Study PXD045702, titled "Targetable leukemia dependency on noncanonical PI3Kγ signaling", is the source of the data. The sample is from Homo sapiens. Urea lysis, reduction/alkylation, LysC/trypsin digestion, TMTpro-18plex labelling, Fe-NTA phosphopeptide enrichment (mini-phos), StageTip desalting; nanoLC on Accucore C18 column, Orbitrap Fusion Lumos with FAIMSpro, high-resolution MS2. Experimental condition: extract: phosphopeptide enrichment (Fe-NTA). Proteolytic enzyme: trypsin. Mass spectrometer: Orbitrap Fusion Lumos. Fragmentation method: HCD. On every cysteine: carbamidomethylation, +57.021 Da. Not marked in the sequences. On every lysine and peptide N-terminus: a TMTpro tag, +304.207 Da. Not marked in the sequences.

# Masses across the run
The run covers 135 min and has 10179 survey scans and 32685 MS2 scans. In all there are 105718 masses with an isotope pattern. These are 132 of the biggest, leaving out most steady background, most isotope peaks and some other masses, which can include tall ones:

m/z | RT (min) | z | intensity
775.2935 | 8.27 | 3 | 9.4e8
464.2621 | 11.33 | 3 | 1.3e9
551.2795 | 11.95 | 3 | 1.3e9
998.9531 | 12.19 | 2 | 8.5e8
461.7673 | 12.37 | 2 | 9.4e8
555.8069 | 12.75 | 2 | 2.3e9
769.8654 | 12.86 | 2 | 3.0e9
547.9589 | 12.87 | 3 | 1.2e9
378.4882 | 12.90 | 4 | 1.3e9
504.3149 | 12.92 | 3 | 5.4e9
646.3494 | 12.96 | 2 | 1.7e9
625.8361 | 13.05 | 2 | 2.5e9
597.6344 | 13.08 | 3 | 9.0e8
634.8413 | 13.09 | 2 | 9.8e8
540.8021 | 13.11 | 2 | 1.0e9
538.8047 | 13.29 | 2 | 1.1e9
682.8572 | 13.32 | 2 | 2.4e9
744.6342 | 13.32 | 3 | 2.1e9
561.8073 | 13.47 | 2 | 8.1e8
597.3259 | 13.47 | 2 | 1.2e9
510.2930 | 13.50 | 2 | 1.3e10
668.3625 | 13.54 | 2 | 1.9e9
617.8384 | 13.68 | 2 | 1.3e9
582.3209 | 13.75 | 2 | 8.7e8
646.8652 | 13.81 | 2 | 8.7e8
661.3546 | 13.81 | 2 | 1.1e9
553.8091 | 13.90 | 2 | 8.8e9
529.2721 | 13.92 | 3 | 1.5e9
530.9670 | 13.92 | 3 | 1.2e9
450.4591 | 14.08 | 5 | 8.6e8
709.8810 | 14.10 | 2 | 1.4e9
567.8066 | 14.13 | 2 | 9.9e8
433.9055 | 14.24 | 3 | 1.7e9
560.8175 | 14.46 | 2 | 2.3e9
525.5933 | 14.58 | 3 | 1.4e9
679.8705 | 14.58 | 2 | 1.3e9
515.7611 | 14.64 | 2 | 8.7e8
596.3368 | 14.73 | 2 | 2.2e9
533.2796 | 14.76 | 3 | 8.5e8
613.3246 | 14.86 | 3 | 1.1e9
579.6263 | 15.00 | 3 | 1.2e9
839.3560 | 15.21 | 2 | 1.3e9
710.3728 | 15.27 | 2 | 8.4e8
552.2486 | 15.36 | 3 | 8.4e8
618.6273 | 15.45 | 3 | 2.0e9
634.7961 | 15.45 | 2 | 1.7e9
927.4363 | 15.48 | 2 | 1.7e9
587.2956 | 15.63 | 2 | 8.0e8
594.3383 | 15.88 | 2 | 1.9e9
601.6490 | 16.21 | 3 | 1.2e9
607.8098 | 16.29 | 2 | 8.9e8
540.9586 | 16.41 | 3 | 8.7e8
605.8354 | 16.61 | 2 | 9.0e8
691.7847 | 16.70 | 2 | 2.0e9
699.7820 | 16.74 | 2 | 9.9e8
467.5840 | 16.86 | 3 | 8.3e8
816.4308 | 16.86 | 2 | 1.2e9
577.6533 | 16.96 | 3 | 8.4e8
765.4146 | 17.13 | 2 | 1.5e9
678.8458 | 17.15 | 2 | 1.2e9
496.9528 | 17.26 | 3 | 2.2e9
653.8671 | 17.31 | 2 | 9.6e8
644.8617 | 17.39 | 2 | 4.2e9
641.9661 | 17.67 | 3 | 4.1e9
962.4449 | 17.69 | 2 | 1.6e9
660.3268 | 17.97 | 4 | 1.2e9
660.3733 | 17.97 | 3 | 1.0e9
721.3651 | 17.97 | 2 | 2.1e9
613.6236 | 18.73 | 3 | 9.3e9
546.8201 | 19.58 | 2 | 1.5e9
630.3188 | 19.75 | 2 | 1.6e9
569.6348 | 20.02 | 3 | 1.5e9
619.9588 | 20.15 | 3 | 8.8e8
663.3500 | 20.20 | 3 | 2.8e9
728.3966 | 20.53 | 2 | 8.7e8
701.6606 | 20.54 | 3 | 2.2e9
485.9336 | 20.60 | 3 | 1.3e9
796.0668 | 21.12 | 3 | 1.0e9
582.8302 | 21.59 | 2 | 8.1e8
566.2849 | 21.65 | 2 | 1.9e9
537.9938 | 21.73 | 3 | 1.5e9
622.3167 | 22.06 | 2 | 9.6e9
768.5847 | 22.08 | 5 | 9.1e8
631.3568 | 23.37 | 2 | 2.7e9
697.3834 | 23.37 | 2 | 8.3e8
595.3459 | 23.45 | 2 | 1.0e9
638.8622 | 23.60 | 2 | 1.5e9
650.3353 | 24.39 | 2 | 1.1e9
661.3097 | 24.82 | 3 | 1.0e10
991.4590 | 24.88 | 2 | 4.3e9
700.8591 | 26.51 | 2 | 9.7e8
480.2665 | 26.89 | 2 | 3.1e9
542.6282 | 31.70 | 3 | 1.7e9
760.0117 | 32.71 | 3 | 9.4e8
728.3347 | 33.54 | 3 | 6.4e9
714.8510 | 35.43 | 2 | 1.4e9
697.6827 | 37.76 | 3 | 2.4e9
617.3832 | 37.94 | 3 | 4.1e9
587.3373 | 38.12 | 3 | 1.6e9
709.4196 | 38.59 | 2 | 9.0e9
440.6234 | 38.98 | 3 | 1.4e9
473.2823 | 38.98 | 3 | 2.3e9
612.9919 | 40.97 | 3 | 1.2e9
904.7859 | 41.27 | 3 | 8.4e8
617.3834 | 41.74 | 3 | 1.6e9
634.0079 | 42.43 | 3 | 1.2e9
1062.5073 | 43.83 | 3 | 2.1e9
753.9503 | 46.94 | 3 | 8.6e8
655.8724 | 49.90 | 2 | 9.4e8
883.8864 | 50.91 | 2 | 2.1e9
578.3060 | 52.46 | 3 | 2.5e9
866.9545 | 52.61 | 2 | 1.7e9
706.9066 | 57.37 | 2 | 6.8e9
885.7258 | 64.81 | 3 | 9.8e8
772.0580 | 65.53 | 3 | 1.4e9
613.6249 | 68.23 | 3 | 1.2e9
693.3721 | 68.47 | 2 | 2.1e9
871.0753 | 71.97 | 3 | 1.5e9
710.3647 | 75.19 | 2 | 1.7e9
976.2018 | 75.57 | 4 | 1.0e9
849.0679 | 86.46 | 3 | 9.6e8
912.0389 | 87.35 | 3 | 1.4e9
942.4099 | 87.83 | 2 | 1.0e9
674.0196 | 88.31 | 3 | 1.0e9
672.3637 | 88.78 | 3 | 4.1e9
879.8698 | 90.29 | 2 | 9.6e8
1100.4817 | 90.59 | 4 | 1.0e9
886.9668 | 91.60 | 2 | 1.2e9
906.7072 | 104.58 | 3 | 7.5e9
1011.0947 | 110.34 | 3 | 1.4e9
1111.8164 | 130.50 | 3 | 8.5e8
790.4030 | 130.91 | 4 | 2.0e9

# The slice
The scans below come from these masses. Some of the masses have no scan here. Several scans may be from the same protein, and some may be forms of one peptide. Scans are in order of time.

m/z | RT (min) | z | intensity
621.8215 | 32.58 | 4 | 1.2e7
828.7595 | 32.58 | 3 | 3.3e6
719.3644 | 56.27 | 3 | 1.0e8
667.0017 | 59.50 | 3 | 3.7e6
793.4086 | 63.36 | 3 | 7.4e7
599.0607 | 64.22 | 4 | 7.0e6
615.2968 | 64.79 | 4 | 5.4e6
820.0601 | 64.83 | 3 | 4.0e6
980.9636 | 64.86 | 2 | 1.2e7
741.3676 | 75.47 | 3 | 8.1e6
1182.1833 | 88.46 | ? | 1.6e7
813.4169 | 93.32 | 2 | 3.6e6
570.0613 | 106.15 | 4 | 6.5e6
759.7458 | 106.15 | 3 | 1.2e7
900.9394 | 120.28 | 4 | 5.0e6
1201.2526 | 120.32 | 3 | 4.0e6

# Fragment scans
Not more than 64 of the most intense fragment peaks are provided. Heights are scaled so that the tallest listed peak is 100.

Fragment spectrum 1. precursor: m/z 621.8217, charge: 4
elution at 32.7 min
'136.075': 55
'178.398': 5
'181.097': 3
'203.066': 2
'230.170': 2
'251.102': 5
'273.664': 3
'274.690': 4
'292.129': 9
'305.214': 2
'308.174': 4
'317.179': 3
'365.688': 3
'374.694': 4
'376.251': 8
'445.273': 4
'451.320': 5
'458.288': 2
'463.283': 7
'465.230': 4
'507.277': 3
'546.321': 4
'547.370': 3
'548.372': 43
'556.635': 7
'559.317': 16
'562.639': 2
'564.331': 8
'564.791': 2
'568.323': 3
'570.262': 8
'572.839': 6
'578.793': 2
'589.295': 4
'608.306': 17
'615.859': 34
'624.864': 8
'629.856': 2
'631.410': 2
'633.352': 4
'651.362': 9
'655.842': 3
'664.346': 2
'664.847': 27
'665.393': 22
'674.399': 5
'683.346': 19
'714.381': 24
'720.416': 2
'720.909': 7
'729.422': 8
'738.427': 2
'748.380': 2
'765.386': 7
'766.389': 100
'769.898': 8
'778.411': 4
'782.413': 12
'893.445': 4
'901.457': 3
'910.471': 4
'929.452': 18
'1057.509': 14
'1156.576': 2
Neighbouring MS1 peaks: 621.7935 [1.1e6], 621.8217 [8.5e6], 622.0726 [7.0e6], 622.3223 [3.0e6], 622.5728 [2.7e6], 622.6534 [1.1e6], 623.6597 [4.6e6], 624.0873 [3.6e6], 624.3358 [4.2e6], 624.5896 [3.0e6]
Top hit: ASTSDYQVISDRQT[Phospho]PK (0.99)
Annotation: 136.075: imm Y, 203.066: int. SD, 274.690: y2^2, 292.129: int. YQ, 305.214: tag ion, 376.251: b1, 445.273: b2-H2O, 451.320: y1, 458.288: y5-H3PO4^2, 463.283: b2, 507.277: y5^2, 546.321: b3-H2O, 548.372: y2, 559.317: y7-H3PO4^2, 564.331: b3, 564.791: y6^2, 608.306: y7^2, 615.859: y8-H3PO4^2, 631.410: y3-H3PO4, 633.352: b4-H2O, 651.362: b4, 655.842: y8-H2O^2, 664.847: y8^2, 665.393: y9-H3PO4^2, 714.381: y9^2, 729.422: y10-H3PO4^2, 748.380: b5-H2O, 766.389: b5, 769.898: y10-NH3^2, 778.411: y10^2, 901.457: a6, 929.452: b6, 1057.509: b7, 1156.576: b8

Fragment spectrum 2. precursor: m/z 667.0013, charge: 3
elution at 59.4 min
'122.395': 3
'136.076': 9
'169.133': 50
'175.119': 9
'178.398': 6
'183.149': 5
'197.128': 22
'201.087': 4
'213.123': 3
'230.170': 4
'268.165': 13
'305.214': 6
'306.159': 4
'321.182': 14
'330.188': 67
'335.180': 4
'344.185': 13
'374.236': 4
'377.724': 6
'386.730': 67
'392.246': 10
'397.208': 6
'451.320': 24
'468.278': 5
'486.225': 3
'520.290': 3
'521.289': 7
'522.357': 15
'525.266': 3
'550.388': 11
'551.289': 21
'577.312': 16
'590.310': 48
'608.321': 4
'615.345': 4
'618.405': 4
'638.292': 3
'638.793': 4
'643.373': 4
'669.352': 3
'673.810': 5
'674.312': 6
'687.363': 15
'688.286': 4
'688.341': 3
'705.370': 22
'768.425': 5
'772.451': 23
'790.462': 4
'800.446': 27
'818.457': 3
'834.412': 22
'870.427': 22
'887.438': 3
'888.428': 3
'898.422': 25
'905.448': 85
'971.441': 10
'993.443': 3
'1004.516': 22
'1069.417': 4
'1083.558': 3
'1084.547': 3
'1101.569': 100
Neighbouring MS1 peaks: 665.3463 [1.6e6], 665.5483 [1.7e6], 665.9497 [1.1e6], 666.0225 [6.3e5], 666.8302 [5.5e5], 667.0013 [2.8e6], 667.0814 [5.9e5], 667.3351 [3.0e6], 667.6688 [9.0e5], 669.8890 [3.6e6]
Top hit: SES[Phospho]PIPVAEQGTLMR (0.99)
Annotation: 169.133: int. PV-CO, 175.119: y1, 197.128: int. PV, 201.087: int. AE, 268.165: int. PVA, 305.214: tag ion, 306.159: y2, 344.185: y6-H2O^2, 392.246: b1, 397.208: int. PVAE, 520.290: y4, 521.289: b2, 525.266: int. PVAEQ, 551.289: y10^2, 577.312: y5, 590.310: b3-H3PO4, 687.363: b4-H3PO4, 688.286: b3, 688.341: y6-NH3, 705.370: y6, 800.446: b5-H3PO4, 834.412: y7, 870.427: a5, 887.438: y8-H2O, 888.428: y8-NH3, 898.422: b5, 905.448: y8, 1004.516: y9, 1083.558: y10-H2O, 1084.547: y10-NH3, 1101.569: y10

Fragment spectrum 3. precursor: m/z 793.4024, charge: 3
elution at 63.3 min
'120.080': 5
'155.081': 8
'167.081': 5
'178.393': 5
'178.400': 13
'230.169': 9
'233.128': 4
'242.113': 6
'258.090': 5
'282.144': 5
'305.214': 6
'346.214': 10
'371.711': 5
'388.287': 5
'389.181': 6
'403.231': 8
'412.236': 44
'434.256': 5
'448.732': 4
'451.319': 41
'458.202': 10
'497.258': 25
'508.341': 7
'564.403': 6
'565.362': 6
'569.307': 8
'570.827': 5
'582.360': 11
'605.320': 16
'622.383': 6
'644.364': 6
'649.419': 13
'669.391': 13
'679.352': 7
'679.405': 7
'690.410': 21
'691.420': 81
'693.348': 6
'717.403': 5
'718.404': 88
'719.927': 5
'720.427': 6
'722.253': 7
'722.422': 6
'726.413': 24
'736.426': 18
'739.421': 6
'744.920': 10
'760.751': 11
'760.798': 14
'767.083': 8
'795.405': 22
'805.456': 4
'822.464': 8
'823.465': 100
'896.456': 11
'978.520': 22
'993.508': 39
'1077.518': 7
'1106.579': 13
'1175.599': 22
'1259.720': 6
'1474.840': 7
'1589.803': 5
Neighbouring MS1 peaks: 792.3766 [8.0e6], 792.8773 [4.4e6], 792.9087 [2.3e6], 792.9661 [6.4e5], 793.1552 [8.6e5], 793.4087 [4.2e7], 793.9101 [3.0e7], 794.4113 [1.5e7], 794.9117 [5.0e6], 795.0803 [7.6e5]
Top hit: RFT[Phospho]PPSPAFPCGGGGGK (0.95)
Annotation: 120.080: imm F, 282.144: int. PPS, 305.214: tag ion, 346.214: b3-H3PO4^2, 448.732: y7^2, 451.319: y1, 497.258: y8^2, 508.341: y2, 565.362: y3, 570.827: b8-H3PO4^2, 622.383: y4, 644.364: b9-H3PO4^2, 679.405: y5, 691.420: b3-H3PO4, 693.348: b9^2, 736.426: y6, 760.751: precursor-H3PO4^3, 795.405: y14^2, 896.456: y7, 993.508: y8, 1589.803: y14

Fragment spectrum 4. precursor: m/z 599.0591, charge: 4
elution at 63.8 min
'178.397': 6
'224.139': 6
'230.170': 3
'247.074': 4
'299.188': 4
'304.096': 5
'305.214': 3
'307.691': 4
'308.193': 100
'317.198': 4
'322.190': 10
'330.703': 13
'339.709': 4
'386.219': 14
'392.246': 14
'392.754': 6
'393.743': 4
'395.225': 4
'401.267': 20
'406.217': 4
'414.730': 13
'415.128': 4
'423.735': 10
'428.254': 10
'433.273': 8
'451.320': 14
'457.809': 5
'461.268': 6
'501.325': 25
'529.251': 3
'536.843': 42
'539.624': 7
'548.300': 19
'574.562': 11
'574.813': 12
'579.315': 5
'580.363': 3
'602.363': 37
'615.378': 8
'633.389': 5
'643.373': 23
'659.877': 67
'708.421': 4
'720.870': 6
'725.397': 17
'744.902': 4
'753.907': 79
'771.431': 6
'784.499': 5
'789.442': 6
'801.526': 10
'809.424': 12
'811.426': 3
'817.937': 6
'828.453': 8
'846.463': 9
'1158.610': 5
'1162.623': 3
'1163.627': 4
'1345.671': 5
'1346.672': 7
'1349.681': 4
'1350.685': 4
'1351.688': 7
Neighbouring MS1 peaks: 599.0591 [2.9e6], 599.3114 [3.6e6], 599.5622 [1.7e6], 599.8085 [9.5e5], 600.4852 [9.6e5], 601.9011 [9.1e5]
Top hit: SS[Phospho]SLQGMDMASLPPRK (0.55); or SSS[Phospho]LQGMDMASLPPRK (0.40)
Annotation (best match): 247.074: int. MD, 304.096: int. GMD, 305.214: tag ion, 392.246: b1, 392.754: y4-NH3^2, 401.267: y4^2, 451.320: y1, 457.809: y5^2, 461.268: b2-H3PO4, 501.325: y6^2, 536.843: y7^2, 548.300: b3-H3PO4, 574.562: precursor-H3PO4^4, 574.813: precursor-H3PO4^4 iso1, 602.363: y8^2, 659.877: y9^2, 725.397: y10^2, 744.902: y11-H2O^2, 753.907: y11^2, 784.499: y4-NH3, 789.442: b5-H3PO4, 801.526: y4, 809.424: y12-NH3^2, 817.937: y12^2, 846.463: b6-H3PO4

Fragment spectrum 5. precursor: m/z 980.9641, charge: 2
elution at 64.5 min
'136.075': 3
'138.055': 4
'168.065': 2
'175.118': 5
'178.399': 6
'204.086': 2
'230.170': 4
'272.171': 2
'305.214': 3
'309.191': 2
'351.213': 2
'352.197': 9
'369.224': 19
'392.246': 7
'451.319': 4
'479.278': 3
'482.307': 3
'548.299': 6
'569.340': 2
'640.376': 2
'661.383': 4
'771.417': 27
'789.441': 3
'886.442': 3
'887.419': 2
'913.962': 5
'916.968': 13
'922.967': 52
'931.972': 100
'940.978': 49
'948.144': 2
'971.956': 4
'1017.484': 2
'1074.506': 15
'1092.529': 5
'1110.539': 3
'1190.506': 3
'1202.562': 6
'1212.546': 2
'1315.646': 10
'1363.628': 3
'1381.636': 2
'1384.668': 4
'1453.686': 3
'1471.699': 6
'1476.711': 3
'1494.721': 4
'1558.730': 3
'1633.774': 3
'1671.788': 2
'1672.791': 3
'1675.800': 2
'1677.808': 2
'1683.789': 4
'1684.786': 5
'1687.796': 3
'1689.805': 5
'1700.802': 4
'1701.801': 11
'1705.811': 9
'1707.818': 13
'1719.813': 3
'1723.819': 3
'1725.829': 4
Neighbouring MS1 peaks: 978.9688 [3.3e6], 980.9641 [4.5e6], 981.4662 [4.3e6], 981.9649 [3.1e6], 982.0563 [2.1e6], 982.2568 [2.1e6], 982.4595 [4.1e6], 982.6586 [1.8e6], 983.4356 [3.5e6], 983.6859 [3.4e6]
Top hit: SSS[Phospho]LQGMDMASLPPR (0.99)
Annotation: 175.118: y1, 272.171: y2, 305.214: tag ion, 351.213: y3-H2O, 352.197: y3-NH3, 369.224: y3, 392.246: b1, 479.278: b2, 482.307: y4, 548.299: b3-H3PO4, 569.340: y5, 640.376: y6, 661.383: b4-H3PO4, 771.417: y7, 789.441: b5-H3PO4, 886.442: y8, 887.419: b5, 931.972: precursor-H3PO4^2, 971.956: precursor-H2O^2, 1017.484: y9, 1074.506: y10, 1092.529: b8-H3PO4, 1190.506: b8, 1202.562: y11, 1315.646: y12, 1381.636: b11-H3PO4, 1384.668: y13-H3PO4, 1471.699: y14-H3PO4, 1494.721: b12-H3PO4

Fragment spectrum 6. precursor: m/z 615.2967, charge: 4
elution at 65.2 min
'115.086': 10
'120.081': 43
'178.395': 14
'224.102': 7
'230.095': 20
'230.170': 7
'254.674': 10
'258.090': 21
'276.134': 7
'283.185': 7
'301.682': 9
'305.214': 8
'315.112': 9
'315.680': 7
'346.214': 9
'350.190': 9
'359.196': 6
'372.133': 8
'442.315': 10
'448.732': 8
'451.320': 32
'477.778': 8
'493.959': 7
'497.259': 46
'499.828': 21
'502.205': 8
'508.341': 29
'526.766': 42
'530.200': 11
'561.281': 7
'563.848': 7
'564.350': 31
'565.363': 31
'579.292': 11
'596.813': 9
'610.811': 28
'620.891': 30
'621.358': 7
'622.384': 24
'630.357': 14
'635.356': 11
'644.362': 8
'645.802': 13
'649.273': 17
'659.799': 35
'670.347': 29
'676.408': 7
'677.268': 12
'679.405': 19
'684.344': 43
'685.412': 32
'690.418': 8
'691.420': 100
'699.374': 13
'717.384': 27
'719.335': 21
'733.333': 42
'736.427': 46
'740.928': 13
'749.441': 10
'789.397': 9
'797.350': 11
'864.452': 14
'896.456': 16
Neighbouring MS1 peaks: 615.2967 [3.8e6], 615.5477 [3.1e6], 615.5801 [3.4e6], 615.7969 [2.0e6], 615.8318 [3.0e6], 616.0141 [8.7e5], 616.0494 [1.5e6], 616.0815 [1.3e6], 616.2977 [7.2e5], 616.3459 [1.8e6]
Compared with scan 3, this peptide measures about 79.97 Da heavier. Recurring here: that scan's y2, y3, y4, y5, y6, y7, y7^2 and y8^2. Moved by the same mass, divided by the ion's charge: that scan's b9^2 to 733.333.
Top hit: RFT[Phospho]PPS[Phospho]PAFPCGGGGGK (0.99)
Annotation: 120.081: imm F, 230.095: int. PC-CO, 254.674: y2^2, 258.090: int. PC, 283.185: y3^2, 305.214: tag ion, 315.112: int. PCG, 346.214: b3-H3PO4^2, 372.133: int. PCGG, 448.732: y7^2, 451.320: y1, 497.259: y8^2, 508.341: y2, 526.766: b6-H3PO4^2, 530.200: int. PPS[Phospho]PA, 565.363: y3, 610.811: b8-H3PO4^2, 622.384: y4, 659.799: b8^2, 677.268: int. PPS[Phospho]PAF, 679.405: y5, 684.344: b9-H3PO4^2, 691.420: b3-H3PO4, 733.333: b9^2, 736.427: y6, 789.397: b3, 896.456: y7

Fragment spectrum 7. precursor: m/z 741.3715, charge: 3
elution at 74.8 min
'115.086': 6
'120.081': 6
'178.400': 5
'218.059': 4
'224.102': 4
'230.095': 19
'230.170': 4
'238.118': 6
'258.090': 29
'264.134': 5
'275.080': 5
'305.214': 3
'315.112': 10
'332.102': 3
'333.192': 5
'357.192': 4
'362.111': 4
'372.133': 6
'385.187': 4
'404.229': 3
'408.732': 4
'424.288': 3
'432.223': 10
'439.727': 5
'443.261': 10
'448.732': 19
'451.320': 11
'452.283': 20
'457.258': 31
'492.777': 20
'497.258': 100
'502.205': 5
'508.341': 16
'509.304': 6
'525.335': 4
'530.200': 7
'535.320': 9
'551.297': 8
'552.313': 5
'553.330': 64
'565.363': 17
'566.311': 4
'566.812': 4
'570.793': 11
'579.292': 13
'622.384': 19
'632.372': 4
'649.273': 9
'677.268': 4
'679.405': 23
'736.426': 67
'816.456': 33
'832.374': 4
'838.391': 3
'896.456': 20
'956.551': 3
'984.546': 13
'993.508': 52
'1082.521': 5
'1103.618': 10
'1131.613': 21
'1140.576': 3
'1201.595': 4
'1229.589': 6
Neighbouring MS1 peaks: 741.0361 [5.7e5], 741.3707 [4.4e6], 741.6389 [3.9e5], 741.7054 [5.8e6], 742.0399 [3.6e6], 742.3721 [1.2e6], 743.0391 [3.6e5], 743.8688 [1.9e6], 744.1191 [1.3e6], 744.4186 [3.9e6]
Compared with scan 3, this peptide measures about 156.09 Da lighter. Recurring here: that scan's y3, y4, y5, y6, y7, y7^2, y8 and y8^2.
Top hit: FTPPS[Phospho]PAFPCGGGGGK (0.99)
Annotation: 120.081: imm F, 218.059: int. CG, 230.095: int. PC-CO, 258.090: int. PC, 275.080: int. CGG, 305.214: tag ion, 315.112: int. PCG, 332.102: int. CGGG, 362.111: int. PPS[Phospho], 372.133: int. PCGG, 424.288: a1, 448.732: y7^2, 451.320: y1, 452.283: b1, 497.258: y8^2, 508.341: y2, 525.335: a2, 530.200: int. PPS[Phospho]PA, 535.320: b2-H2O, 553.330: b2, 565.363: y3, 570.793: y9^2, 622.384: y4, 632.372: b3-H2O, 677.268: int. PPS[Phospho]PAF, 679.405: y5, 736.426: y6, 816.456: b5-H3PO4, 896.456: y7, 984.546: b7-H3PO4, 993.508: y8, 1082.521: b7, 1131.613: b8-H3PO4, 1140.576: y9, 1201.595: a8, 1229.589: b8

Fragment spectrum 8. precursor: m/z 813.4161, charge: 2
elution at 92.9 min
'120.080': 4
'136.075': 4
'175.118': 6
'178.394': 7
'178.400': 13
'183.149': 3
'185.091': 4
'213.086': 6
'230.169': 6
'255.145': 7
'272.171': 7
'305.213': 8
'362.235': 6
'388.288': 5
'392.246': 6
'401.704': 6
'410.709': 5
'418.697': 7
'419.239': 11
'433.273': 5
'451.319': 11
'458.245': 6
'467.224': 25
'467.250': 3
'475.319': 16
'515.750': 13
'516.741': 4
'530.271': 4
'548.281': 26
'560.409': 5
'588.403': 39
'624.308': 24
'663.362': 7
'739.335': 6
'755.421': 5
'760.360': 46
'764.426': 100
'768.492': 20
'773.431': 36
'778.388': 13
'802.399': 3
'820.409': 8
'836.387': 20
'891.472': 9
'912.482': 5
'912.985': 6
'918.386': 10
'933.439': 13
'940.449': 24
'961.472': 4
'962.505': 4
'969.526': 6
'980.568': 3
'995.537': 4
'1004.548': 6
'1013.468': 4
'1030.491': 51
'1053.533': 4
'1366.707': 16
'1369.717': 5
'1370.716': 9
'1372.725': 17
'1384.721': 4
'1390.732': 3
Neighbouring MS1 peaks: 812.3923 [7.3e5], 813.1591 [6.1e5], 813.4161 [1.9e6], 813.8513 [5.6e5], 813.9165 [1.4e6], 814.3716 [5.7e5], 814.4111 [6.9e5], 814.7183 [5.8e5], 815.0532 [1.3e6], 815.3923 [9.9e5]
Top hit: GLLPT[Phospho]PDEFPR (0.99)
Annotation: 120.080: imm F, 175.118: y1, 185.091: int. PD-CO, 213.086: int. PD, 255.145: y2-NH3, 272.171: y2, 305.213: tag ion, 362.235: b1, 419.239: y3, 475.319: b2, 530.271: y4-H2O, 548.281: y4, 560.409: a3, 588.403: b3, 760.360: y6, 764.426: precursor-H3PO4^2, 768.492: b5-H3PO4, 940.449: y8-H3PO4, 980.568: b7-H3PO4, 1053.533: y9-H3PO4

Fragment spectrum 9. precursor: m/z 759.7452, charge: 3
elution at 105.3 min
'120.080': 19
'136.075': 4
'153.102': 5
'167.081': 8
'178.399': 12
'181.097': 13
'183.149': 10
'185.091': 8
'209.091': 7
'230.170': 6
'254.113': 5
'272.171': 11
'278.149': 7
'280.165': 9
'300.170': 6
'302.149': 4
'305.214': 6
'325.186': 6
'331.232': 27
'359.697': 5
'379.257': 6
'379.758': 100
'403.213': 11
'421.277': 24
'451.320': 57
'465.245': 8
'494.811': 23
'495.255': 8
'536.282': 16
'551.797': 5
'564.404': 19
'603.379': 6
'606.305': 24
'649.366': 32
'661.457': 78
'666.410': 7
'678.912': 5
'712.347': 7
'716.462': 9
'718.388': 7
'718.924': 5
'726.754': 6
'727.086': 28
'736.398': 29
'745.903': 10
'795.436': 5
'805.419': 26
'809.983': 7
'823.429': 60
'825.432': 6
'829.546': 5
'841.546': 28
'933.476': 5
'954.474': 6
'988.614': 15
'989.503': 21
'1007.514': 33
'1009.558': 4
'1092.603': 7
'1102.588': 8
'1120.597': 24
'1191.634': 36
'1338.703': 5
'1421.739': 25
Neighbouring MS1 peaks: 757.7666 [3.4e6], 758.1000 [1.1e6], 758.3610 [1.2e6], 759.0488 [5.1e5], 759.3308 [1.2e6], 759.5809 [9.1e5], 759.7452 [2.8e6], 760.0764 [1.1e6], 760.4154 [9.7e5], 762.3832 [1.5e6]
Top hit: CALSSPSLAFT[Phospho]PPIK (0.99)
Annotation: 120.080: imm F, 167.081: int. SP-H2O, 185.091: int. SP, 305.214: tag ion, 331.232: y3^2, 379.758: y4^2, 421.277: y5-H3PO4^2, 451.320: y1, 465.245: b1, 494.811: y6-H3PO4^2, 536.282: b2, 564.404: y2, 649.366: b3, 661.457: y3, 678.912: y10-H3PO4^2, 718.388: b4-H2O, 727.086: precursor-H3PO4^3, 736.398: b4, 795.436: a5, 805.419: b5-H2O, 823.429: b5, 841.546: y5-H3PO4, 988.614: y6-H3PO4, 989.503: b7-H2O, 1007.514: b7, 1092.603: a8, 1102.588: b8-H2O, 1120.597: b8, 1191.634: b9, 1338.703: b10, 1421.739: b11-H3PO4

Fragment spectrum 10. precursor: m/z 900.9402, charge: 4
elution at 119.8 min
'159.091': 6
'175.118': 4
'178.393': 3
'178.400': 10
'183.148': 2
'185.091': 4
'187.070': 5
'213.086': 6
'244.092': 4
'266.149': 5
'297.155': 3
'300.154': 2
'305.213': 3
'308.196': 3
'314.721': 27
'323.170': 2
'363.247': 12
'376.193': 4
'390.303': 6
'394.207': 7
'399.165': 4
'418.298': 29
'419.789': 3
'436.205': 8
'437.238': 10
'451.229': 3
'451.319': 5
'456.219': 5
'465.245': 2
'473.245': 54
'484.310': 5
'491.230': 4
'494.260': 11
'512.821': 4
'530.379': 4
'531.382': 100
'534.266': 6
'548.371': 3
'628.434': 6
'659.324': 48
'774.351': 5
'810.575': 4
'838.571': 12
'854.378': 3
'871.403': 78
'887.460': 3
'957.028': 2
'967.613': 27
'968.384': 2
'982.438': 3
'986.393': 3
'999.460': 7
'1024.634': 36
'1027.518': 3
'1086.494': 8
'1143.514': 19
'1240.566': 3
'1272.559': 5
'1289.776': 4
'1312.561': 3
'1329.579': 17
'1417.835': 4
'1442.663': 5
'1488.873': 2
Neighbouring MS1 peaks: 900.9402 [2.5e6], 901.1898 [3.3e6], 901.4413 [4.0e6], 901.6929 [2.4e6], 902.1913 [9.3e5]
Top hit: ILPPLEGPPAQAS[Phospho]PSSTMLGEGSQPDWPGGSR (0.65); or ILPPLEGPPAQASPSS[Phospho]TMLGEGSQPDWPGGSR (0.15); or ILPPLEGPPAQASPS[Phospho]STMLGEGSQPDWPGGSR (0.10); or ILPPLEGPPAQASPSST[Phospho]MLGEGSQPDWPGGSR (0.05)
Annotation (best match): 159.091: imm W, 175.118: y1, 185.091: int. PS, 187.070: int. EG, 213.086: int. PD, 244.092: int. GEG, 266.149: int. PPA, 297.155: int. PAQ, 300.154: int. LEG, 305.213: tag ion, 308.196: int. LPP, 323.170: int. GPPA, 376.193: y4, 390.303: a1, 394.207: int. PPAQ, 399.165: int. PDW, 418.298: b1, 436.205: y8^2, 437.238: int. PPLE, 456.219: y5-NH3, 465.245: int. PPAQA, 473.245: y5, 491.230: y9-H2O^2, 494.260: int. PPLEG, 531.382: b2, 628.434: b3, 659.324: y6, 774.351: y7, 810.575: a5, 838.571: b5, 854.378: y8-NH3, 871.403: y8, 967.613: b6, 982.438: y9-NH3, 999.460: y9, 1024.634: b7, 1086.494: y10, 1143.514: y11, 1272.559: y12, 1289.776: b10, 1312.561: y13-NH3, 1329.579: y13, 1417.835: b11, 1442.663: y14, 1488.873: b12

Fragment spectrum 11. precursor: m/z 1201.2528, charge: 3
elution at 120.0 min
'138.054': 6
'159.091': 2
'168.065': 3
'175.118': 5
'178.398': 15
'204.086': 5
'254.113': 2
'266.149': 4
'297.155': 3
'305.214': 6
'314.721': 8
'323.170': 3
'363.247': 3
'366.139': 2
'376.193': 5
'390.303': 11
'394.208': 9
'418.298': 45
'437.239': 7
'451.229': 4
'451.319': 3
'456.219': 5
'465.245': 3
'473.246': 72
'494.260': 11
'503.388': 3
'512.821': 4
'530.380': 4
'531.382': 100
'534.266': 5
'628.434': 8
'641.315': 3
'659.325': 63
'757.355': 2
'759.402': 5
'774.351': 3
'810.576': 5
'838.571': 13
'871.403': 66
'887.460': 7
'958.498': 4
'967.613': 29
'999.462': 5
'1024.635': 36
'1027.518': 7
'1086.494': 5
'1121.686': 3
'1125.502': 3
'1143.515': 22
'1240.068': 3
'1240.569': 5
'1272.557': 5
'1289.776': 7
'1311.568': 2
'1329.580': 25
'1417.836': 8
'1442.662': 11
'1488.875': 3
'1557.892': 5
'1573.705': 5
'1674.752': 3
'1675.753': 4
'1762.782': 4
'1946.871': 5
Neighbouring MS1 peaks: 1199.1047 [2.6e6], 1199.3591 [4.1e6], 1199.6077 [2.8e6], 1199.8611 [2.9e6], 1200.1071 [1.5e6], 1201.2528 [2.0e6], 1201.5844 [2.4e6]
Top hit: ILPPLEGPPAQAS[Phospho]PSSTMLGEGSQPDWPGGSR via the M+1 peak (0.75); or ILPPLEGPPAQASPSS[Phospho]TMLGEGSQPDWPGGSR via the M+1 peak (0.10); or ILPPLEGPPAQASPS[Phospho]STMLGEGSQPDWPGGSR via the M+1 peak (0.10)
Annotation (best match): 159.091: imm W, 175.118: y1, 266.149: int. PPA, 297.155: int. PAQ, 305.214: tag ion, 323.170: int. GPPA, 376.193: y4, 390.303: a1, 394.208: int. PPAQ, 418.298: b1, 437.239: int. PPLE, 456.219: y5-NH3, 465.245: int. PPAQA, 473.246: y5, 494.260: int. PPLEG, 503.388: a2, 531.382: b2, 628.434: b3, 641.315: y6-H2O, 659.325: y6, 774.351: y7, 810.576: a5, 838.571: b5, 871.403: y8, 967.613: b6, 999.462: y9, 1024.635: b7, 1086.494: y10, 1121.686: b8, 1125.502: y11-H2O, 1143.515: y11, 1240.068: y25-H3PO4^2, 1240.569: y25-H3PO4^2 iso1, 1272.557: y12, 1289.776: b10, 1311.568: y13-H2O, 1329.580: y13, 1417.836: b11, 1442.662: y14, 1488.875: b12, 1557.892: b13-H3PO4, 1573.705: y15, 1674.752: y16, 1675.753: y16 iso1

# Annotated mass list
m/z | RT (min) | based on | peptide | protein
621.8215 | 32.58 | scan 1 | ASTSDYQVISDRQT[Phospho]PK | NUP35
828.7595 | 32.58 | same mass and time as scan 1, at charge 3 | ASTSDYQVISDRQT[Phospho]PK | NUP35
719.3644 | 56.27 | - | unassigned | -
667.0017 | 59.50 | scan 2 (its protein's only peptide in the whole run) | SES[Phospho]PIPVAEQGTLMR | ZBED6 (rests on one peptide)
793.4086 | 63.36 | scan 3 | RFT[Phospho]PPSPAFPCGGGGGK | RUNX3
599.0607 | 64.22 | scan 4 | SS[Phospho]SLQGMDMASLPPRK (site uncertain) | WDR33
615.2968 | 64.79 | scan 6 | RFT[Phospho]PPS[Phospho]PAFPCGGGGGK | RUNX3
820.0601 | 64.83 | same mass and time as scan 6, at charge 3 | RFT[Phospho]PPS[Phospho]PAFPCGGGGGK | RUNX3
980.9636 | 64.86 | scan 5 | SSS[Phospho]LQGMDMASLPPR | WDR33
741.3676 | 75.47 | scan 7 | FTPPS[Phospho]PAFPCGGGGGK | RUNX3
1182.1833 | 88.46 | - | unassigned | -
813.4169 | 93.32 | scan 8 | GLLPT[Phospho]PDEFPR | WDR33
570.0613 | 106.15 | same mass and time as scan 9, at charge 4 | CALSSPSLAFT[Phospho]PPIK | NUP35
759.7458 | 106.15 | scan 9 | CALSSPSLAFT[Phospho]PPIK | NUP35
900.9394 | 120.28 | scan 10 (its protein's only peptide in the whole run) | ILPPLEGPPAQAS[Phospho]PSSTMLGEGSQPDWPGGSR (site uncertain) | JADE2 (rests on one peptide)
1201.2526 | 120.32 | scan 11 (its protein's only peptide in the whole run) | ILPPLEGPPAQAS[Phospho]PSSTMLGEGSQPDWPGGSR via the M+1 peak (site uncertain) | JADE2 (rests on one peptide)

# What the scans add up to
- Scans 1 and 9: 2 peptides of Nucleoporin NUP35 (NUP35, Q8NFH5). These scans cover residues 255-269 and 295-310 of its 326 residues.
- Scans 3, 6 and 7: 2 peptides of Runt-related transcription factor 3 (RUNX3, Q13761). These scans cover residues 12-28 of its 415 residues.
- Scans 4, 5 and 8: 3 peptides of pre-mRNA 3' end processing protein WDR33 (WDR33, Q9C0J8). These scans cover residues 1162-1172 and 1217-1232 of its 1336 residues.